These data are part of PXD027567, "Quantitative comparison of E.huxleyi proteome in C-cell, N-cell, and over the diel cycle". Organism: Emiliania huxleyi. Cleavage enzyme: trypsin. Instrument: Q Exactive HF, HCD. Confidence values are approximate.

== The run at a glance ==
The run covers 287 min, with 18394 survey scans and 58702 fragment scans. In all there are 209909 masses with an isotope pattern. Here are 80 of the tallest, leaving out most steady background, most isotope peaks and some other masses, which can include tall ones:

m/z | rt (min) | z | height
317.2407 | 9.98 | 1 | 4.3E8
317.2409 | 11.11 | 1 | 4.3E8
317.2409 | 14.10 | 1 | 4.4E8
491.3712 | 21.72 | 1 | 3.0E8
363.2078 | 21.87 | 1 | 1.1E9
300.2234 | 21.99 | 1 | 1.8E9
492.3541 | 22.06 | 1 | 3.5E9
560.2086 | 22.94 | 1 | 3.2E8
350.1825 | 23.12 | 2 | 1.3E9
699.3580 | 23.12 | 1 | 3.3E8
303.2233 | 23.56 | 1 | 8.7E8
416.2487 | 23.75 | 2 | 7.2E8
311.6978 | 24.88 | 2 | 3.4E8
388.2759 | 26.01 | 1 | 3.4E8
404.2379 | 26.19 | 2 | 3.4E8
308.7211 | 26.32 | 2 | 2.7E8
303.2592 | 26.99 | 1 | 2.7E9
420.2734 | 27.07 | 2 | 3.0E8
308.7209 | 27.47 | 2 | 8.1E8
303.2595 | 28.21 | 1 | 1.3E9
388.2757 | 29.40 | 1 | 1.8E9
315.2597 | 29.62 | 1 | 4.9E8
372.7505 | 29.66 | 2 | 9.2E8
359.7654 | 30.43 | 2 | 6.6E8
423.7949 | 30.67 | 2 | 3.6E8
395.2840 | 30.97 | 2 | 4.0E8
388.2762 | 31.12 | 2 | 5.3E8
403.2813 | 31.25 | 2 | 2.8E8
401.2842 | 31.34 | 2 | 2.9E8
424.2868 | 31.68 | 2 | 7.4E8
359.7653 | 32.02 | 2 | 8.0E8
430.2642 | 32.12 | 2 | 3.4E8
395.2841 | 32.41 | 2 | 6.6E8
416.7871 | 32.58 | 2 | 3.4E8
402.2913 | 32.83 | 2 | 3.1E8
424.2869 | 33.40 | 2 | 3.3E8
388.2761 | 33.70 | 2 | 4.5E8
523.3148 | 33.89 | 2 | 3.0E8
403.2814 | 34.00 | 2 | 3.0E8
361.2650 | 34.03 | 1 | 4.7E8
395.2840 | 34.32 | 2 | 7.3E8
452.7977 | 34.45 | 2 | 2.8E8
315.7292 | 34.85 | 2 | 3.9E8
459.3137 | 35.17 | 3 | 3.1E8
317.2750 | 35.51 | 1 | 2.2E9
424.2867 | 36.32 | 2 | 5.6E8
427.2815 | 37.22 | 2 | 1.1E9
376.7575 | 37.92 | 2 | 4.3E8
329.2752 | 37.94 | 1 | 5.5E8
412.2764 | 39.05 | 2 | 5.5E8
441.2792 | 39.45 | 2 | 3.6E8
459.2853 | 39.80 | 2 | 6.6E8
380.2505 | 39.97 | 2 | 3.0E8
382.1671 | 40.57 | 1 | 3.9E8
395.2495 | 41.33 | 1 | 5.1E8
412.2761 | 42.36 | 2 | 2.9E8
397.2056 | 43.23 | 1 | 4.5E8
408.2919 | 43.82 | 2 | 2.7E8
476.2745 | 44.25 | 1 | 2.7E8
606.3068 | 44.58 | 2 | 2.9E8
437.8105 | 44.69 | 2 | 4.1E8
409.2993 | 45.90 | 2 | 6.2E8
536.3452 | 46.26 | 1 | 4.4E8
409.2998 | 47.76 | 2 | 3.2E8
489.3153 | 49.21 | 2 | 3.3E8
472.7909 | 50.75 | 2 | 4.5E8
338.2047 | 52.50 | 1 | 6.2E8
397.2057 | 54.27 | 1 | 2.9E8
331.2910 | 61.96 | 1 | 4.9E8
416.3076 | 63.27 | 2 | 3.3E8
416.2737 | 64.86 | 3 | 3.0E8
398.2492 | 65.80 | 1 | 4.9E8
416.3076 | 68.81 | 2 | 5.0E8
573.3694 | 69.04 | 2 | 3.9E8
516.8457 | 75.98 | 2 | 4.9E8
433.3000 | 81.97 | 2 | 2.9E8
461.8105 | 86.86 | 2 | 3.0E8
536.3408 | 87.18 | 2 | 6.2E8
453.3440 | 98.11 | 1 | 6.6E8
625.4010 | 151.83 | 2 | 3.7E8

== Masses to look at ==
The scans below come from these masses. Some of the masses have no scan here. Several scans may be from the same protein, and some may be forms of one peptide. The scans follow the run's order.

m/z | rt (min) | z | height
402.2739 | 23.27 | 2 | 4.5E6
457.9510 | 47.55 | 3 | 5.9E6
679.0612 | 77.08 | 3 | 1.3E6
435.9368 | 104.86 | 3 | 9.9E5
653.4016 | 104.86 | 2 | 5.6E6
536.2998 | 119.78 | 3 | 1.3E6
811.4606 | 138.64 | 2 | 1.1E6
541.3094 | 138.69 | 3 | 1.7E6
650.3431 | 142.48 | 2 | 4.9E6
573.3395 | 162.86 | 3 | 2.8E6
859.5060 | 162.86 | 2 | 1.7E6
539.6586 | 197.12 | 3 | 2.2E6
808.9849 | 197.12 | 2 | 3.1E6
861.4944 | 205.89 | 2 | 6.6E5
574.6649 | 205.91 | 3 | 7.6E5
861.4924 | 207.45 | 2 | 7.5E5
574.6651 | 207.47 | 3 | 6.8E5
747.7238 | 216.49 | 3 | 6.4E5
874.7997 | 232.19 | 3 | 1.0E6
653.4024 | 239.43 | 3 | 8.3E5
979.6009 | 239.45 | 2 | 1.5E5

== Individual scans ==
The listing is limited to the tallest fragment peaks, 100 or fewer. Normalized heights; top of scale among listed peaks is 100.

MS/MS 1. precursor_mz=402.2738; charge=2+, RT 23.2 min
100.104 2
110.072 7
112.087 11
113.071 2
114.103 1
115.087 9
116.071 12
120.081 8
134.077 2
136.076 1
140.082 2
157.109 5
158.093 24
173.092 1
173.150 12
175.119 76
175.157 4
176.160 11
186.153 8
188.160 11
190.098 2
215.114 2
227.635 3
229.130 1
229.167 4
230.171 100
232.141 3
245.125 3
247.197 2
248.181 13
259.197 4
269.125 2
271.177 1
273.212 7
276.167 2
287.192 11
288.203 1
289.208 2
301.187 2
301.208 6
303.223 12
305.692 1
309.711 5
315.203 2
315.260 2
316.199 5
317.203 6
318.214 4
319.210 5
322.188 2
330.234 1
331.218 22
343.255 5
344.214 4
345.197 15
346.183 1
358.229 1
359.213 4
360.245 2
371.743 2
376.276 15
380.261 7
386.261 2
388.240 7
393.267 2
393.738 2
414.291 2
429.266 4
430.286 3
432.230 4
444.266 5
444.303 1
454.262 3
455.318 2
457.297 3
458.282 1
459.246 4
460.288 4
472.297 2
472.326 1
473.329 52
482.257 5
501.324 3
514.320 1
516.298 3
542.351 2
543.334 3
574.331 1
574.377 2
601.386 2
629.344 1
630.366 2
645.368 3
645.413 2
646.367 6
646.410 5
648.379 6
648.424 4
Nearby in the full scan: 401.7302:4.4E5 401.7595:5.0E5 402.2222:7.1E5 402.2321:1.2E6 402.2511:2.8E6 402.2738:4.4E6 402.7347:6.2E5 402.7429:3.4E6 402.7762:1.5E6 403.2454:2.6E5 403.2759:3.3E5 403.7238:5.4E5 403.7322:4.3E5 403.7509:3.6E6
Peptide candidates: no peptide assigned

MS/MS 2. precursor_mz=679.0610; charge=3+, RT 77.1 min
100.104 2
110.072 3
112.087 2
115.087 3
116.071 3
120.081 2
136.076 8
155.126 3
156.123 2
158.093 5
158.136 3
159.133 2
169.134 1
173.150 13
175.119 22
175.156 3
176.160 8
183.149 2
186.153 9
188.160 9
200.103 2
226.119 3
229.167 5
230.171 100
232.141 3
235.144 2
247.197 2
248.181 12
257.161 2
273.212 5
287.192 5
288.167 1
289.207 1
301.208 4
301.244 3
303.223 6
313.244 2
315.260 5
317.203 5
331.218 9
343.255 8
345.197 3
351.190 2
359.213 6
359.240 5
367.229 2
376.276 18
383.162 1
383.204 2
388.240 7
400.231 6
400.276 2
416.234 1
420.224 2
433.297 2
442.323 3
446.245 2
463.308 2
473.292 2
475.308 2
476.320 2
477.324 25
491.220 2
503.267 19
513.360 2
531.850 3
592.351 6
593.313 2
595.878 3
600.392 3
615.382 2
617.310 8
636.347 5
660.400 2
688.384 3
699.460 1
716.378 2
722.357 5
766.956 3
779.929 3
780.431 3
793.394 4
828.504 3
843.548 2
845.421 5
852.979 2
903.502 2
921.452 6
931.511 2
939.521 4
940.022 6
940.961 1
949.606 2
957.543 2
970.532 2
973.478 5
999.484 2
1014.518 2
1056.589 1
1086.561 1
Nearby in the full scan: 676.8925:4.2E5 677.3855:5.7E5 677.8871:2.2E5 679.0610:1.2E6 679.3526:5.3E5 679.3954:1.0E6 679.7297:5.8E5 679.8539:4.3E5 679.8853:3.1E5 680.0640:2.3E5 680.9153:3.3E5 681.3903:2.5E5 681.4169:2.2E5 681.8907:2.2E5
Peptide candidates:
1. (+229.16)-TGDNVEQIK(+229.16)DTK(+229.16) | 0.99
Annotation:
* 230.171 = tag ion
* 288.167 = y3-NH3^2+
* 303.223 = a1
* 331.218 = b1
* 376.276 = y1
* 388.240 = b2
* 475.308 = y4^2+
* 477.324 = y2
* 503.267 = b3
* 531.850 = y5^2+
* 592.351 = y3
* 595.878 = y6^2+
* 617.310 = b4
* 660.400 = y7^2+
* 688.384 = a5
* 716.378 = b5
* 766.956 = y9^2+
* 779.929 = b10^2+
* 780.431 = b10^2+ iso1
* 845.421 = b6
* 852.979 = y11^2+
* 949.606 = y4
* 973.478 = b7
* 1086.561 = b8
Likely interfering peptide: (+229.16)-ESFEAQYVR, charge 2, m/z 679.35; its peaks: y1 175.119, b2 446.245, b3 593.313, y5 636.347, b4 722.357, b5 793.394, b6 921.452, y8 999.484

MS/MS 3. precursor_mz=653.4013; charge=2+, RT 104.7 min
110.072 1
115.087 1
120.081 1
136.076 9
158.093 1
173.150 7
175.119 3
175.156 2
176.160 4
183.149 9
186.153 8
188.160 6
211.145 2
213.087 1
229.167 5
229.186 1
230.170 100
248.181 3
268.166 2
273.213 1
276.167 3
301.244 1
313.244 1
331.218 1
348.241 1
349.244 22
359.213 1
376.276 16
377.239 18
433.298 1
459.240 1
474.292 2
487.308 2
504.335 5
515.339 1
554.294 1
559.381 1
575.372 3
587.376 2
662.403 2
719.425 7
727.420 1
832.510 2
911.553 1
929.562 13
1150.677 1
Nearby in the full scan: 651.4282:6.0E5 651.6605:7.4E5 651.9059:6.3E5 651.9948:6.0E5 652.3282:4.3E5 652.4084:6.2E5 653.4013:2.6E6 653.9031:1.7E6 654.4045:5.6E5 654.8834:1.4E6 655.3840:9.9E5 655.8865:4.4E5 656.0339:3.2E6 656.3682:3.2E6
Peptide candidates:
1. (+229.16)-FPIGSAQK(+229.16) | 0.99
Annotation:
* 120.081 = imm(F)
* 230.170 = tag ion
* 268.166 = int(PIG)
* 349.244 = a1
* 376.276 = y1
* 377.239 = b1
* 474.292 = b2
* 487.308 = y2-NH3
* 504.335 = y2
* 554.294 = int(PIGSAQ)
* 559.381 = a3
* 575.372 = y3
* 587.376 = b3
* 662.403 = y4
* 719.425 = y5
* 832.510 = y6
* 911.553 = y7-H2O
* 929.562 = y7

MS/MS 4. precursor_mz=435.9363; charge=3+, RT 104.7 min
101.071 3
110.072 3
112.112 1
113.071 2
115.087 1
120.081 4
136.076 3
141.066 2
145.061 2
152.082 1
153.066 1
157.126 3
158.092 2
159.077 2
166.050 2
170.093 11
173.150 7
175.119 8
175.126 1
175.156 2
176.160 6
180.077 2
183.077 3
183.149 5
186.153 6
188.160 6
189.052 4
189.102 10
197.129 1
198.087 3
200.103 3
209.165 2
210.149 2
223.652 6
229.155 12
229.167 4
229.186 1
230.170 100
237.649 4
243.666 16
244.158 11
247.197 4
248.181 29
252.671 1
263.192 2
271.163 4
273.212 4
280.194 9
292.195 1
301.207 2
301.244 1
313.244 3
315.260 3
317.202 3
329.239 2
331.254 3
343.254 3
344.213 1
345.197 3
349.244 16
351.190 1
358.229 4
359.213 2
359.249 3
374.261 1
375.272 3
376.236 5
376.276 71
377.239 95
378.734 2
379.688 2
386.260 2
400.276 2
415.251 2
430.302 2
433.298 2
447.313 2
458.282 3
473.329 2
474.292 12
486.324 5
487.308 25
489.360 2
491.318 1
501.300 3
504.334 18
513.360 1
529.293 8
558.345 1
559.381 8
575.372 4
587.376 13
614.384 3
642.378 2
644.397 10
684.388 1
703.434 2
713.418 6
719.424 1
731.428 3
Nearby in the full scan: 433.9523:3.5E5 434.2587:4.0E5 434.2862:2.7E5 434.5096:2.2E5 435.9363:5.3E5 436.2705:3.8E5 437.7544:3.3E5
Same neutral mass as scan 3, in a different charge state and at about the same time. Recurring here: that scan's b1, b2, b3, y1, y2, y3 and y5.
Peptide candidates:
1. (+229.16)-FPIGSAQK(+229.16) | 0.99
Annotation:
* 101.071 = imm(Q)
* 120.081 = imm(F)
* 141.066 = int(SA-H2O)
* 145.061 = int(GS)
* 159.077 = int(SA)
* 200.103 = int(AQ)
* 230.170 = tag ion
* 244.158 = y2-NH3^2+
* 252.671 = y2^2+
* 349.244 = a1
* 359.249 = y1-NH3
* 376.276 = y1
* 377.239 = b1
* 474.292 = b2
* 486.324 = y2-H2O
* 487.308 = y2-NH3
* 504.334 = y2
* 558.345 = y3-NH3
* 559.381 = a3
* 575.372 = y3
* 587.376 = b3
* 644.397 = b4
* 703.434 = a5
* 713.418 = b5-H2O
* 719.424 = y5
* 731.428 = b5

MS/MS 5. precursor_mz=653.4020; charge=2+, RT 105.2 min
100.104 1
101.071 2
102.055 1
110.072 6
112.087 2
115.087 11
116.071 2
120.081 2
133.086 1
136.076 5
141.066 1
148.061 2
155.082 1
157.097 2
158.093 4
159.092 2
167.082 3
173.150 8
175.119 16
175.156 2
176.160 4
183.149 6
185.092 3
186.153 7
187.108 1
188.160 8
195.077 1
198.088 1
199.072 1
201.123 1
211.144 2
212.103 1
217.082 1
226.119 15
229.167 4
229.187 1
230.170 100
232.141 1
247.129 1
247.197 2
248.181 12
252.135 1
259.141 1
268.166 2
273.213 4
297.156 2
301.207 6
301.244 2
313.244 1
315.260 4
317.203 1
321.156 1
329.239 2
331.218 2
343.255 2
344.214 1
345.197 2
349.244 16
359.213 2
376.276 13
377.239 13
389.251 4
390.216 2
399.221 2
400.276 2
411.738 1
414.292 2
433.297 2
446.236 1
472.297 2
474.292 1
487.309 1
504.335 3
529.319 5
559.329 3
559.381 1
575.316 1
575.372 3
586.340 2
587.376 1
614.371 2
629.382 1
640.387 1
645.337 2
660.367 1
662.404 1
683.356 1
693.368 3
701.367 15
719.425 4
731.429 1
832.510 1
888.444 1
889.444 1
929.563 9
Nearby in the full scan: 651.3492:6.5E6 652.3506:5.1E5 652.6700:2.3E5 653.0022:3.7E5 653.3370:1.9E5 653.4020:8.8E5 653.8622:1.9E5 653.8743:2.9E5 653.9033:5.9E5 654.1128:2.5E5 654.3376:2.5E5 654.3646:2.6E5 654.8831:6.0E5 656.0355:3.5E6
Same precursor as scan 3. Shared peaks include scan 3's b3, y1, y2, y3, y4, y5, y6 and y7.
Peptide candidates:
1. (+229.16)-FPIGSAQK(+229.16) | 0.99
Annotation:
* 101.071 = imm(Q)
* 120.081 = imm(F)
* 230.170 = tag ion
* 349.244 = a1
* 376.276 = y1
* 377.239 = b1
* 474.292 = b2
* 487.309 = y2-NH3
* 504.335 = y2
* 559.381 = a3
* 575.372 = y3
* 587.376 = b3
* 662.404 = y4
* 719.425 = y5
* 731.429 = b5
* 832.510 = y6
* 929.563 = y7

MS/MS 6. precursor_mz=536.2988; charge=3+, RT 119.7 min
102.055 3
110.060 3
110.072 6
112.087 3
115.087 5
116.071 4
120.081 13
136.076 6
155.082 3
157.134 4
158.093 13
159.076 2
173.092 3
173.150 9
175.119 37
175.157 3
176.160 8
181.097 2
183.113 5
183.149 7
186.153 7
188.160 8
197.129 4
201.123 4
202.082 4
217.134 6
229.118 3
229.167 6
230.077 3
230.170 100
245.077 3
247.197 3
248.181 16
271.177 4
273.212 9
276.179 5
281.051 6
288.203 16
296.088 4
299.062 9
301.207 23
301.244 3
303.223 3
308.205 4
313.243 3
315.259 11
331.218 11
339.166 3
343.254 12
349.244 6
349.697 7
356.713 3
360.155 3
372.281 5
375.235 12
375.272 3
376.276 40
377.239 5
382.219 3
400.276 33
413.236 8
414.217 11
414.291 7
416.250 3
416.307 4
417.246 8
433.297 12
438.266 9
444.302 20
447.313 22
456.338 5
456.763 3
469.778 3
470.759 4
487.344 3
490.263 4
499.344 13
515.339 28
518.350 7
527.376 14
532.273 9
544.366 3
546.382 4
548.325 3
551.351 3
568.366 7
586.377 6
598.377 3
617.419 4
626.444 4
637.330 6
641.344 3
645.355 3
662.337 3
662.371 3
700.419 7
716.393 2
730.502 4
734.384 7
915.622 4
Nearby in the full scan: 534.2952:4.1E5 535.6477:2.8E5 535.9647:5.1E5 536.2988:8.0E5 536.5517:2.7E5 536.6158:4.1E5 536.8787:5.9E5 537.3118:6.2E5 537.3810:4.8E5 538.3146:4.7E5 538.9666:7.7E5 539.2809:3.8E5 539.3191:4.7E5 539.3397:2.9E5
Peptide candidates:
1. (+229.16)-AVVSNATPFDTVR via the M+1 peak | 0.99
Annotation:
* 112.087 = imm(R-NH3)
* 120.081 = imm(F)
* 158.093 = y1-NH3
* 175.119 = y1
* 230.170 = tag ion
* 273.212 = a1
* 301.207 = b1
* 360.155 = int(PFD)
* 372.281 = a2
* 375.235 = y3
* 400.276 = b2
* 490.263 = y4
* 499.344 = b3
* 568.366 = b4-H2O
* 586.377 = b4
* 637.330 = y5
* 700.419 = b5
* 734.384 = y6

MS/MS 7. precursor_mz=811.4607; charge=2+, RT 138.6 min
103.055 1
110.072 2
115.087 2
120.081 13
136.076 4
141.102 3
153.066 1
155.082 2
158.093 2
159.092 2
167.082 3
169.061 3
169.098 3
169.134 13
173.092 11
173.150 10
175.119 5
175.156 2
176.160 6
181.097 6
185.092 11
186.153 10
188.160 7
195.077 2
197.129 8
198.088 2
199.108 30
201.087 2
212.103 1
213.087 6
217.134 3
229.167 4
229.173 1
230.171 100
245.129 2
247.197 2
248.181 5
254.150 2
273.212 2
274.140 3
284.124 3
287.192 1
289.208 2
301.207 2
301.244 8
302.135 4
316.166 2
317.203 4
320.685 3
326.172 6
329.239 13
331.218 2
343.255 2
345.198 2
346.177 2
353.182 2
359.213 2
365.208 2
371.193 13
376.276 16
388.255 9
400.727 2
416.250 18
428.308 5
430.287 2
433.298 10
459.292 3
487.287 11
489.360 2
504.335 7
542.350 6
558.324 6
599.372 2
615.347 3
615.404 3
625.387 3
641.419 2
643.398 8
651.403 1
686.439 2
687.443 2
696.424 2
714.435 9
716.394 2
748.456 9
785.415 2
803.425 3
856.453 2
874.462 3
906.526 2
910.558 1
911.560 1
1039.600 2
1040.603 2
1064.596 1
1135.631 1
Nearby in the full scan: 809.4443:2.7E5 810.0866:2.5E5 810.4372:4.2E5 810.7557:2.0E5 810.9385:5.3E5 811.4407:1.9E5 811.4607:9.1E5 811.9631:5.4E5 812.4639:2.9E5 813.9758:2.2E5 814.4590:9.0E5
Peptide candidates:
1. (+229.16)-WAAGTSAPFAGK(+229.16) | 0.99
Annotation:
* 120.081 = imm(F)
* 159.092 = imm(W)
* 230.171 = tag ion
* 316.166 = int(APF)
* 376.276 = y1
* 388.255 = a1
* 416.250 = b1
* 433.298 = y2
* 459.292 = a2
* 487.287 = b2
* 504.335 = y3
* 558.324 = b3
* 615.347 = b4
* 651.403 = y4
* 716.394 = b5
* 748.456 = y5
* 785.415 = b6-H2O
* 803.425 = b6
* 856.453 = b7-H2O
* 874.462 = b7
* 906.526 = y7
* 1064.596 = y9
* 1135.631 = y10

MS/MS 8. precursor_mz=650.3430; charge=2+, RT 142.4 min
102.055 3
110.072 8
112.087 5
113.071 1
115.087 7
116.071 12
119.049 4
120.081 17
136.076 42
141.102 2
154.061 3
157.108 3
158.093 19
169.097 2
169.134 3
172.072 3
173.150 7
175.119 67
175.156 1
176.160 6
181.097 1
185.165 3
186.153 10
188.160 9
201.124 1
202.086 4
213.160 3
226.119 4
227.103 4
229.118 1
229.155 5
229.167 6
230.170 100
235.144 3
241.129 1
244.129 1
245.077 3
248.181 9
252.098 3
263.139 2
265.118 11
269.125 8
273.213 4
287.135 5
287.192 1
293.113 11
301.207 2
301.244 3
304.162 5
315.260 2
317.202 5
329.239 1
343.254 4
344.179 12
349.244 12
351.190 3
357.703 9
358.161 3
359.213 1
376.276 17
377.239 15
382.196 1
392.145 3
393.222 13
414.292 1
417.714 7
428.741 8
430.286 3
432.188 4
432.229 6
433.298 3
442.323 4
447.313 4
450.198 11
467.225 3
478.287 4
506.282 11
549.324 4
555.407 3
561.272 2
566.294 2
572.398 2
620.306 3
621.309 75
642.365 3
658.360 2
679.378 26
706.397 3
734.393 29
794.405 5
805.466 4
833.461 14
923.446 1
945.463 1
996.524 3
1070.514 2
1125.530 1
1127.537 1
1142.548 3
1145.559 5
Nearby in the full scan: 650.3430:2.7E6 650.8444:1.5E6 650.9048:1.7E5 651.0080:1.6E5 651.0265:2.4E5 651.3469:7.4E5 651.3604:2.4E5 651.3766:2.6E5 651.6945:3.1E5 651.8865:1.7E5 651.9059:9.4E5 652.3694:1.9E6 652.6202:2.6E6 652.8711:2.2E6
Peptide candidates:
1. (+229.16)-FEDLVYER | 0.99
Annotation:
* 102.055 = imm(E)
* 112.087 = imm(R-NH3)
* 120.081 = imm(F)
* 136.076 = imm(Y)
* 157.108 = y1-H2O
* 158.093 = y1-NH3
* 175.119 = y1
* 185.165 = int(LV-CO)
* 201.124 = int(DL-CO)
* 213.160 = int(LV)
* 229.118 = int(DL)
* 230.170 = tag ion
* 235.144 = int(VY-CO)
* 245.077 = int(ED)
* 263.139 = int(VY)
* 265.118 = int(YE-CO)
* 287.135 = y2-NH3
* 293.113 = int(YE)
* 304.162 = y2
* 349.244 = a1
* 358.161 = int(EDL)
* 377.239 = b1
* 450.198 = y3-NH3
* 467.225 = y3
* 478.287 = a2
* 506.282 = b2
* 566.294 = y4
* 621.309 = b3
* 679.378 = y5
* 706.397 = a4
* 734.393 = b4
* 794.405 = y6
* 805.466 = a5
* 833.461 = b5
* 923.446 = y7
* 996.524 = b6

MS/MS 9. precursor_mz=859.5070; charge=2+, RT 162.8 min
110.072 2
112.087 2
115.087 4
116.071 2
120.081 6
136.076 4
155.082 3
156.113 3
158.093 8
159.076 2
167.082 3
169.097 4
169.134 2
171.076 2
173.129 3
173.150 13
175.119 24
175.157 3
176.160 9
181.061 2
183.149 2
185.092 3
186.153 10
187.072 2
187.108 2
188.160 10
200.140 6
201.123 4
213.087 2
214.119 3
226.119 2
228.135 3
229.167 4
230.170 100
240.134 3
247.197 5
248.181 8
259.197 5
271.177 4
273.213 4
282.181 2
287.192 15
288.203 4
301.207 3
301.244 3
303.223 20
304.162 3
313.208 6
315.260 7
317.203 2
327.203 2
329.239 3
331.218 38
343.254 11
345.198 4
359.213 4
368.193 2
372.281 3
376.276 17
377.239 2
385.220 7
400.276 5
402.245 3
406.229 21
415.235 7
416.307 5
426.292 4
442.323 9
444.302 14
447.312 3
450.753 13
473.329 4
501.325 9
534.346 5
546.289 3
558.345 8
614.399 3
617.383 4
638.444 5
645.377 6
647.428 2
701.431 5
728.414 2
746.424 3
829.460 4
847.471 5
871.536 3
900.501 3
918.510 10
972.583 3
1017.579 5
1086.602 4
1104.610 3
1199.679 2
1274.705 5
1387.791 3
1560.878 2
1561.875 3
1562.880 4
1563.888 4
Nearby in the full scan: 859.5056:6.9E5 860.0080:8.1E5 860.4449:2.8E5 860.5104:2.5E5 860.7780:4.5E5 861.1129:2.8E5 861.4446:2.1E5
Peptide candidates:
1. (+229.16)-TLGGSTTAVSLVNLR | 0.99
Annotation:
* 112.087 = imm(R-NH3)
* 158.093 = y1-NH3
* 175.119 = y1
* 228.135 = int(LGG)
* 230.170 = tag ion
* 271.177 = y2-NH3
* 288.203 = y2
* 303.223 = a1
* 327.203 = int(LVN)
* 331.218 = b1
* 385.220 = y3-NH3
* 402.245 = y3
* 416.307 = a2
* 426.292 = b2-H2O
* 444.302 = b2
* 473.329 = a3
* 501.325 = b3
* 558.345 = b4
* 614.399 = y5
* 617.383 = a5
* 645.377 = b5
* 701.431 = y6
* 728.414 = b6-H2O
* 746.424 = b6
* 829.460 = b7-H2O
* 847.471 = b7
* 871.536 = y8
* 900.501 = b8-H2O
* 918.510 = b8
* 972.583 = y9
* 1017.579 = b9
* 1086.602 = b10-H2O
* 1104.610 = b10
* 1199.679 = b11-H2O
* 1274.705 = y13
* 1387.791 = y14

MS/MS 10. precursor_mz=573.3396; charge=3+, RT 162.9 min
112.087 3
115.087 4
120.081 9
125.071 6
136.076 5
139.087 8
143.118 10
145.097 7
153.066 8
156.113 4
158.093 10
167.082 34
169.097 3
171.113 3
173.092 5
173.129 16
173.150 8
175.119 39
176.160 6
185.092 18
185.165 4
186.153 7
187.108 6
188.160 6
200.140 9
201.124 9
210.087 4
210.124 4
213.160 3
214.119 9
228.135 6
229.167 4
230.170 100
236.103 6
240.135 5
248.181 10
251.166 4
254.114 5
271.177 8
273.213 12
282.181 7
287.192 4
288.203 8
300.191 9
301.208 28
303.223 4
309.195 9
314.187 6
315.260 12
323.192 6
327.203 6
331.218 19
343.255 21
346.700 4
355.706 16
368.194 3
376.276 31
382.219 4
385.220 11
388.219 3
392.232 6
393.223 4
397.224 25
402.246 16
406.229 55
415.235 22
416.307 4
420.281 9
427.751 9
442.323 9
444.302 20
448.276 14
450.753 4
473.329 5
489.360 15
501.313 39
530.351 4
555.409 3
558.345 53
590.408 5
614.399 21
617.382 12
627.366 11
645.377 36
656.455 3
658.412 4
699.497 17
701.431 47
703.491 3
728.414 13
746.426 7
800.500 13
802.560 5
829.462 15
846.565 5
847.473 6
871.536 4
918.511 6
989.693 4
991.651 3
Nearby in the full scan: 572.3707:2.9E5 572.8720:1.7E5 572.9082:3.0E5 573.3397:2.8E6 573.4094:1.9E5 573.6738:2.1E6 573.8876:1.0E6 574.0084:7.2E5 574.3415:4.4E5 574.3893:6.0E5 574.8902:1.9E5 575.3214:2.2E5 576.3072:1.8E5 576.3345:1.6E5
Same neutral mass as scan 9, in a different charge state and at about the same time. The peaks in common include scan 9's b7, b8, y1, y2, y3, y5, y6 and y8.
Peptide candidates:
1. (+229.16)-TLGGSTTAVSLVNLR | 0.99
Annotation:
* 112.087 = imm(R-NH3)
* 158.093 = y1-NH3
* 175.119 = y1
* 228.135 = int(LGG)
* 230.170 = tag ion
* 271.177 = y2-NH3
* 282.181 = int(VSL-H2O)
* 288.203 = y2
* 300.191 = int(VSL)
* 303.223 = a1
* 327.203 = int(LVN)
* 331.218 = b1
* 385.220 = y3-NH3
* 402.246 = y3
* 416.307 = a2
* 444.302 = b2
* 473.329 = a3
* 501.313 = y4
* 530.351 = a4
* 558.345 = b4
* 614.399 = y5
* 617.382 = a5
* 627.366 = b5-H2O
* 645.377 = b5
* 701.431 = y6
* 728.414 = b6-H2O
* 746.426 = b6
* 800.500 = y7
* 829.462 = b7-H2O
* 847.473 = b7
* 871.536 = y8
* 918.511 = b8

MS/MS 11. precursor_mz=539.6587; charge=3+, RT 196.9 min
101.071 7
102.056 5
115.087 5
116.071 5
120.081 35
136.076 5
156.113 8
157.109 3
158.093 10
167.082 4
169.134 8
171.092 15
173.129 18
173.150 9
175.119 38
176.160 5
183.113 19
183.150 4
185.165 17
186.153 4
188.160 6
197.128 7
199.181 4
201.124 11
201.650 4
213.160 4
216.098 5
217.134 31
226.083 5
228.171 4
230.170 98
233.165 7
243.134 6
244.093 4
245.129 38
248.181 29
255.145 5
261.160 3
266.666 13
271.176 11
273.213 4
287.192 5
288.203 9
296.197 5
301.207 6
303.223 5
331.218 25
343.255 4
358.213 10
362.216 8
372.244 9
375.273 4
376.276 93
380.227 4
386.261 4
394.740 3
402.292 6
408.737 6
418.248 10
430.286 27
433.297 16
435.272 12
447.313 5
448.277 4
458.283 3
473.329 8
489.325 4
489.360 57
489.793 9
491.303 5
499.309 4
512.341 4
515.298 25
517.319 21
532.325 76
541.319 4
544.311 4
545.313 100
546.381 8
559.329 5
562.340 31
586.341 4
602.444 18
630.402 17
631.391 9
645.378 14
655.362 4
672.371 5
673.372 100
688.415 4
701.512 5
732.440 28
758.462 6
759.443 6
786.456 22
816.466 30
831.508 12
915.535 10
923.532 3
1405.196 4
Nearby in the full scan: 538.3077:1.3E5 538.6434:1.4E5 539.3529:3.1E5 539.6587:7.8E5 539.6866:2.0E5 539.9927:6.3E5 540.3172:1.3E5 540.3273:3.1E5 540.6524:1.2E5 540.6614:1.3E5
Peptide candidates:
1. (+229.16)-TVDQIVTVPFIR | 0.99
Annotation:
* 101.071 = imm(Q)
* 120.081 = imm(F)
* 157.109 = y1-H2O
* 158.093 = y1-NH3
* 169.134 = int(VP-CO)
* 173.129 = int(VT-CO)
* 175.119 = y1
* 183.113 = int(VT-H2O)
* 185.165 = int(IV-CO)
* 197.128 = int(VP)
* 201.124 = int(VT)
* 213.160 = int(IV)
* 216.098 = int(DQ-CO)
* 217.134 = int(PF-CO)
* 230.170 = tag ion
* 233.165 = int(FI-CO)
* 244.093 = int(DQ)
* 245.129 = int(PF)
* 261.160 = int(FI)
* 266.666 = y4^2+
* 271.176 = y2-NH3
* 288.203 = y2
* 303.223 = a1
* 331.218 = b1
* 358.213 = y6-NH3^2+
* 402.292 = a2
* 418.248 = y3-NH3
* 430.286 = b2
* 435.272 = y3
* 515.298 = y4-NH3
* 517.319 = a3
* 532.325 = y4
* 545.313 = b3
* 631.391 = y5
* 645.378 = a4
* 655.362 = b4-H2O
* 673.372 = b4
* 732.440 = y6
* 758.462 = a5
* 786.456 = b5
* 831.508 = y7

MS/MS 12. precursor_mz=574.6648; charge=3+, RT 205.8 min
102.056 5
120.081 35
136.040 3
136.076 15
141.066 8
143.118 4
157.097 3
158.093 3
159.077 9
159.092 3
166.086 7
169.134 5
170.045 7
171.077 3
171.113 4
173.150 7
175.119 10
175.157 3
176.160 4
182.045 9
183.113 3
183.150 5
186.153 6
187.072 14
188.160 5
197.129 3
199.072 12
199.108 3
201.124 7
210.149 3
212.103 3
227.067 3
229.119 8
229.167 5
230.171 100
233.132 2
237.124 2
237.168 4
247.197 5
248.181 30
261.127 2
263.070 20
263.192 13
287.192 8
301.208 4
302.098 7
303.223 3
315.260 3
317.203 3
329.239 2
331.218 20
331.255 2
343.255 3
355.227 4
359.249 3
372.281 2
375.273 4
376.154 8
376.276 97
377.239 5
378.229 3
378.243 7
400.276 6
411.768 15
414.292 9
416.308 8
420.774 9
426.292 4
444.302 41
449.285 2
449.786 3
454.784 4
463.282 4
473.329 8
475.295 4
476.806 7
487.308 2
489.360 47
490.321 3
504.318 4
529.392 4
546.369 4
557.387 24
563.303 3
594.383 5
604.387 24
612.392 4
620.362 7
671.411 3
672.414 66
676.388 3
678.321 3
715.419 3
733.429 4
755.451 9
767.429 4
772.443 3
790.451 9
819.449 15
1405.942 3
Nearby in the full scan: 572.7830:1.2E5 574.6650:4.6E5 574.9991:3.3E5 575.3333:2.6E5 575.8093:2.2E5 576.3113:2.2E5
Peptide candidates:
1. (+229.16)-TILDM(+15.99)LGEDLK(+229.16) | 0.99
Annotation:
* 102.056 = imm(E)
* 230.171 = tag ion
* 302.098 = int(GED)
* 303.223 = a1
* 331.218 = b1
* 359.249 = y1-NH3
* 376.154 = int(LDM(+15.99))
* 376.276 = y1
* 416.308 = a2
* 426.292 = b2-H2O
* 444.302 = b2
* 489.360 = y2
* 529.392 = a3
* 557.387 = b3
* 604.387 = y3
* 672.414 = b4
* 715.419 = y4-H2O
* 733.429 = y4
* 755.451 = b5-CH4SO
* 772.443 = y5-H2O
* 790.451 = y5
* 819.449 = b5

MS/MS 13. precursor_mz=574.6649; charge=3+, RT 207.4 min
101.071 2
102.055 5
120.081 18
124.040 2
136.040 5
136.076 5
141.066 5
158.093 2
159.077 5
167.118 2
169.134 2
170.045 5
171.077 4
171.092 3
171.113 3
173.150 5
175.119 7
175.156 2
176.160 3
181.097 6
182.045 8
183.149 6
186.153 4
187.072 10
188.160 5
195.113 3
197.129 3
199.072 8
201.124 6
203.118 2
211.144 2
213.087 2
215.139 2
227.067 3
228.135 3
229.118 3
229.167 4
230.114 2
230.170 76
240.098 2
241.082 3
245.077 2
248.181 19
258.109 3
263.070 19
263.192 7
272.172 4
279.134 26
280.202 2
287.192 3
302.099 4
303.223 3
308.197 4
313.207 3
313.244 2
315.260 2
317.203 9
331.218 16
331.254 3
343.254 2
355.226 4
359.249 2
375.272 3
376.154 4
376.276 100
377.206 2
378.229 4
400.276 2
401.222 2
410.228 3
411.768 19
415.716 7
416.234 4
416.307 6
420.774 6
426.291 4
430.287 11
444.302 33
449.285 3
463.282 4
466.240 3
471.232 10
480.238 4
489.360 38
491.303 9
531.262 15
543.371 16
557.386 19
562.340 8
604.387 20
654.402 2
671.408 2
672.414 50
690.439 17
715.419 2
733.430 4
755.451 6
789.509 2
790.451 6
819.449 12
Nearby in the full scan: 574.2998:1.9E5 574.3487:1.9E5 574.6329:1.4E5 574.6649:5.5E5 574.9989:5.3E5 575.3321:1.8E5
The same precursor as scan 12, but 2 min later. The peaks in common include scan 12's b3, b4, b5, y1, y2, y3, y4 and y5.
Peptide candidates:
1. (+229.16)-TILDM(+15.99)LGEDLK(+229.16) | 0.99
Annotation:
* 102.055 = imm(E)
* 230.170 = tag ion
* 302.099 = int(GED)
* 303.223 = a1
* 331.218 = b1
* 359.249 = y1-NH3
* 376.154 = int(LDM(+15.99))
* 376.276 = y1
* 416.307 = a2
* 426.291 = b2-H2O
* 444.302 = b2
* 489.360 = y2
* 557.386 = b3
* 604.387 = y3
* 654.402 = b4-H2O
* 672.414 = b4
* 715.419 = y4-H2O
* 733.430 = y4
* 755.451 = b5-CH4SO
* 790.451 = y5
* 819.449 = b5

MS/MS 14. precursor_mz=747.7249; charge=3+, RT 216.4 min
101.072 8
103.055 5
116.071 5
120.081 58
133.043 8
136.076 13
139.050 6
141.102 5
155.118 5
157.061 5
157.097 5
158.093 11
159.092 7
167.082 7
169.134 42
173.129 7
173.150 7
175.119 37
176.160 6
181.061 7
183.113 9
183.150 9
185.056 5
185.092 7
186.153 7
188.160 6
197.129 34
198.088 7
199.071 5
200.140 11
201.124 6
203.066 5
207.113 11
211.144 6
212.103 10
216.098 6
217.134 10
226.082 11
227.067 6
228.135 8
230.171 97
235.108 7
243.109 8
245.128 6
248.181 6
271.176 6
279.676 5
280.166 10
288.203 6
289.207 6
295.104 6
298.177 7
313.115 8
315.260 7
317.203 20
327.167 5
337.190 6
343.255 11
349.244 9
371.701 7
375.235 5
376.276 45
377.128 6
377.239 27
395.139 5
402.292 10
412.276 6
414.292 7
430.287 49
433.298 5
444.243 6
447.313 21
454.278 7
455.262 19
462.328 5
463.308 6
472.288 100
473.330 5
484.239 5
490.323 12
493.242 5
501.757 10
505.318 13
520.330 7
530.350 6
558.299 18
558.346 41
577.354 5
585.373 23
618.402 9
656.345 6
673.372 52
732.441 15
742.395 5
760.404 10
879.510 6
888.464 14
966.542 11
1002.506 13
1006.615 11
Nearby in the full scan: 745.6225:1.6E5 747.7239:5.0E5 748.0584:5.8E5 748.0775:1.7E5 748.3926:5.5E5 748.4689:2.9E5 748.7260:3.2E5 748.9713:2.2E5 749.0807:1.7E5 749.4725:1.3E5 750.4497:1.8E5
Peptide candidates:
1. (+229.16)-SLQDSQNLC(+57.02)SFFIPSLR | 0.99
Annotation:
* 101.072 = imm(Q)
* 120.081 = imm(F)
* 133.043 = imm(C(cam))
* 157.097 = int(PS-CO)
* 158.093 = y1-NH3
* 167.082 = int(PS-H2O)
* 173.129 = int(SL-CO)
* 175.119 = y1
* 183.113 = int(SL-H2O)
* 183.150 = int(IP-CO)
* 185.056 = int(DS-H2O)
* 185.092 = int(PS)
* 198.088 = int(SQ-H2O)
* 201.124 = int(SL)
* 203.066 = int(DS)
* 207.113 = int(SF-CO)
* 211.144 = int(IP)
* 216.098 = int(SQ)
* 228.135 = y4-NH3^2+
* 230.171 = tag ion
* 235.108 = int(SF)
* 243.109 = int(QN)
* 271.176 = y2-NH3
* 280.166 = int(IPS-H2O)
* 288.203 = y2
* 289.207 = a1
* 298.177 = int(IPS)
* 317.203 = b1
* 375.235 = y3
* 377.128 = int(C(+57.02)SF-H2O)
* 395.139 = int(C(+57.02)SF)
* 402.292 = a2
* 412.276 = b2-H2O
* 430.287 = b2
* 454.278 = y4-H2O
* 455.262 = y4-NH3
* 472.288 = y4
* 530.350 = a3
* 558.346 = b3
* 585.373 = y5
* 656.345 = b4-NH3
* 673.372 = b4
* 732.441 = y6
* 742.395 = b5-H2O
* 760.404 = b5
* 879.510 = y7
* 888.464 = b6
* 966.542 = y8
* 1002.506 = b7

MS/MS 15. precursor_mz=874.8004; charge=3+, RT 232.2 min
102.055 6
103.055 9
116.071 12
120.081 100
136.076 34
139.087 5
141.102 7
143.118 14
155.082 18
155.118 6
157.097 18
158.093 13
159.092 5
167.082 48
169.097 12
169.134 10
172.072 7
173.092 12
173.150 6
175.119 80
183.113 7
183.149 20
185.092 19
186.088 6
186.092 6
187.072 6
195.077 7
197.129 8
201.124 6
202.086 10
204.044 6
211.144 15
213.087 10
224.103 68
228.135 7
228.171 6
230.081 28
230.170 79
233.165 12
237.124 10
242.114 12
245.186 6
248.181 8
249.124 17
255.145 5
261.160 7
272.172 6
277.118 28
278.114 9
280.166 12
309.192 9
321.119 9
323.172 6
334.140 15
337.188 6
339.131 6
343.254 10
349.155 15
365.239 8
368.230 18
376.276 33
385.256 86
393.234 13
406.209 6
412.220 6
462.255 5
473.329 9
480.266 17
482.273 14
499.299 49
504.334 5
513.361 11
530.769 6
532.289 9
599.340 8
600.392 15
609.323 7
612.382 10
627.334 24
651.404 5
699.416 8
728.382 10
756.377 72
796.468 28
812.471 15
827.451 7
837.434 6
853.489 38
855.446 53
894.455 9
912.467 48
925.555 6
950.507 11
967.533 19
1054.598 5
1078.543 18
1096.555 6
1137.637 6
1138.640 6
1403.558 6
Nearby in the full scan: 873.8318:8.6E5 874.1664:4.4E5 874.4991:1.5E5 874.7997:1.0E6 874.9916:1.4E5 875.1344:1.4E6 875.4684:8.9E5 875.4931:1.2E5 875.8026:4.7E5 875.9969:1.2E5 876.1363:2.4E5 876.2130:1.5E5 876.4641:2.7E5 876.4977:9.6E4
Peptide candidates:
1. (+229.16)-YSFEVGPSIFEGLNGPSLNPLR | 0.99
Annotation:
* 102.055 = imm(E)
* 120.081 = imm(F)
* 136.076 = imm(Y)
* 155.082 = int(GP)
* 157.097 = int(VG)
* 158.093 = y1-NH3
* 167.082 = int(PS-H2O)
* 172.072 = int(NG)
* 175.119 = y1
* 183.113 = int(SI-H2O)
* 183.149 = int(PL-CO)
* 185.092 = int(PS)
* 187.072 = int(EG)
* 201.124 = int(SI)
* 211.144 = int(PL)
* 224.103 = int(GPS-H2O)
* 228.135 = int(LN)
* 230.170 = tag ion
* 233.165 = int(IF-CO)
* 242.114 = int(GPS)
* 249.124 = int(FE-CO)
* 261.160 = int(IF)
* 277.118 = int(FE)
* 334.140 = int(FEG)
* 365.239 = a1
* 368.230 = y3-NH3
* 385.256 = y3
* 393.234 = b1
* 412.220 = int(PSLN)
* 462.255 = b2-H2O
* 480.266 = b2
* 482.273 = y4-NH3
* 499.299 = y4
* 599.340 = a3
* 609.323 = b3-H2O
* 612.382 = y5
* 627.334 = b3
* 699.416 = y6
* 728.382 = a4
* 756.377 = b4
* 796.468 = y7
* 827.451 = a5
* 837.434 = b5-H2O
* 853.489 = y8
* 855.446 = b5
* 894.455 = b6-H2O
* 912.467 = b6
* 950.507 = y9-NH3
* 967.533 = y9
* 1078.543 = b8-H2O
* 1096.555 = b8
* 1137.637 = y11
* 1138.640 = y11 iso1

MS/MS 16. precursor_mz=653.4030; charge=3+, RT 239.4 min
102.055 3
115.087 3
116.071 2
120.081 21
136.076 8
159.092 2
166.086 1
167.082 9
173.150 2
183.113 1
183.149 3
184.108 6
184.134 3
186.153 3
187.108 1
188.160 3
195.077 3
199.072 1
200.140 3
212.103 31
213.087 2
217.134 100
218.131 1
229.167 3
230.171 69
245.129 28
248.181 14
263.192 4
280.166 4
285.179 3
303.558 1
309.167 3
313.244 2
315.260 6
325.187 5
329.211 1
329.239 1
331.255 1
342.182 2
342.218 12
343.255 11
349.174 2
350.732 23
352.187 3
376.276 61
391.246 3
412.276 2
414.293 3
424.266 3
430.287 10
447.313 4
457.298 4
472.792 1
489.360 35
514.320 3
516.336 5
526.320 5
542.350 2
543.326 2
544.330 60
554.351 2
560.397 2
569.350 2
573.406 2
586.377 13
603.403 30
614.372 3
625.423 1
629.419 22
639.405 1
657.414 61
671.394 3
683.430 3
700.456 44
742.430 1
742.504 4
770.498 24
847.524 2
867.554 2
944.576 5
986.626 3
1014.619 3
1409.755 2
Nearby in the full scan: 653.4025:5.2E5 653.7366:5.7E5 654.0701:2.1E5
Peptide candidates:
1. (+229.16)-LSNLLPFPFPNLK(+229.16) | 0.99
Annotation:
* 120.081 = imm(F)
* 184.108 = int(PN-CO)
* 212.103 = int(PN)
* 217.134 = int(PF-CO)
* 230.171 = tag ion
* 245.129 = int(PF)
* 315.260 = a1
* 325.187 = int(PNL)
* 342.182 = int(PFP)
* 342.218 = y4-NH3^2+
* 343.255 = b1
* 350.732 = y4^2+
* 376.276 = y1
* 412.276 = b2-H2O
* 424.266 = y5^2+
* 430.287 = b2
* 472.792 = y6^2+
* 489.360 = y2
* 516.336 = a3
* 526.320 = b3-H2O
* 544.330 = b3
* 586.377 = y3-NH3
* 603.403 = y3
* 629.419 = a4
* 639.405 = b4-H2O
* 657.414 = b4
* 683.430 = y4-NH3
* 700.456 = y4
* 742.504 = a5
* 770.498 = b5
* 847.524 = y5
* 867.554 = b6
* 944.576 = y6
* 986.626 = a7
* 1014.619 = b7

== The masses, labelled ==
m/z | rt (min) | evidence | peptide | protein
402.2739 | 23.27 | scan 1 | no label | -
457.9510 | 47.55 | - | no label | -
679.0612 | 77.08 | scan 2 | (+229.16)-TGDNVEQIK(+229.16)DTK(+229.16) | Amine oxidase domain-containing protein (A0A7S3RUK1)
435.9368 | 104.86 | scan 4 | (+229.16)-FPIGSAQK(+229.16) | Amine oxidase domain-containing protein (A0A7S3RUK1)
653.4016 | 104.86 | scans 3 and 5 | (+229.16)-FPIGSAQK(+229.16) | Amine oxidase domain-containing protein (A0A7S3RUK1)
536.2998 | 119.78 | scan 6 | (+229.16)-AVVSNATPFDTVR via the M+1 peak | Amine oxidase domain-containing protein (A0A7S3RUK1)
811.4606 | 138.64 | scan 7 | (+229.16)-WAAGTSAPFAGK(+229.16) | Amine oxidase domain-containing protein (A0A7S3RUK1)
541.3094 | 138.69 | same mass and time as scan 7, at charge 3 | (+229.16)-WAAGTSAPFAGK(+229.16) | Amine oxidase domain-containing protein (A0A7S3RUK1)
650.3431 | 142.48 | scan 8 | (+229.16)-FEDLVYER | Amine oxidase domain-containing protein (A0A7S3RUK1)
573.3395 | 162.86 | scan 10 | (+229.16)-TLGGSTTAVSLVNLR | Amine oxidase domain-containing protein (A0A7S3RUK1)
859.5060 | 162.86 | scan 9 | (+229.16)-TLGGSTTAVSLVNLR | Amine oxidase domain-containing protein (A0A7S3RUK1)
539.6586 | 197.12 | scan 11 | (+229.16)-TVDQIVTVPFIR | Amine oxidase domain-containing protein (A0A7S3RUK1)
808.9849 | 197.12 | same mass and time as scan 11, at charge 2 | (+229.16)-TVDQIVTVPFIR | Amine oxidase domain-containing protein (A0A7S3RUK1)
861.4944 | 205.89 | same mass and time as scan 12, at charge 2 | (+229.16)-TILDM(+15.99)LGEDLK(+229.16) | Amine oxidase domain-containing protein (A0A7S3RUK1)
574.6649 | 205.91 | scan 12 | (+229.16)-TILDM(+15.99)LGEDLK(+229.16) | Amine oxidase domain-containing protein (A0A7S3RUK1)
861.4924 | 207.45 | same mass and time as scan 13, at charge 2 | (+229.16)-TILDM(+15.99)LGEDLK(+229.16) | Amine oxidase domain-containing protein (A0A7S3RUK1)
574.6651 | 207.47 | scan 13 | (+229.16)-TILDM(+15.99)LGEDLK(+229.16) | Amine oxidase domain-containing protein (A0A7S3RUK1)
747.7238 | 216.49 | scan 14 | (+229.16)-SLQDSQNLC(+57.02)SFFIPSLR | Amine oxidase domain-containing protein (A0A7S3RUK1)
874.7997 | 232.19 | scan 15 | (+229.16)-YSFEVGPSIFEGLNGPSLNPLR | Amine oxidase domain-containing protein (A0A7S3RUK1)
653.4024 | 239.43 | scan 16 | (+229.16)-LSNLLPFPFPNLK(+229.16) | Amine oxidase domain-containing protein (A0A7S3RUK1)
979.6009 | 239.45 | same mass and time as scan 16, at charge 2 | (+229.16)-LSNLLPFPFPNLK(+229.16) | Amine oxidase domain-containing protein (A0A7S3RUK1)

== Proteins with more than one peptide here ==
- Scans 2, 3, 4, 5, 6, 7, 8, 9, 10, 11, 12, 13, 14, 15 and 16: 11 peptides of Amine oxidase domain-containing protein (EHUX00137_LOCUS8369, A0A7S3RUK1). These scans cover residues 47-58, 146-178, 196-211, 233-247, 283-294, 389-401, 463-479 and 591-615 of its 707 residues.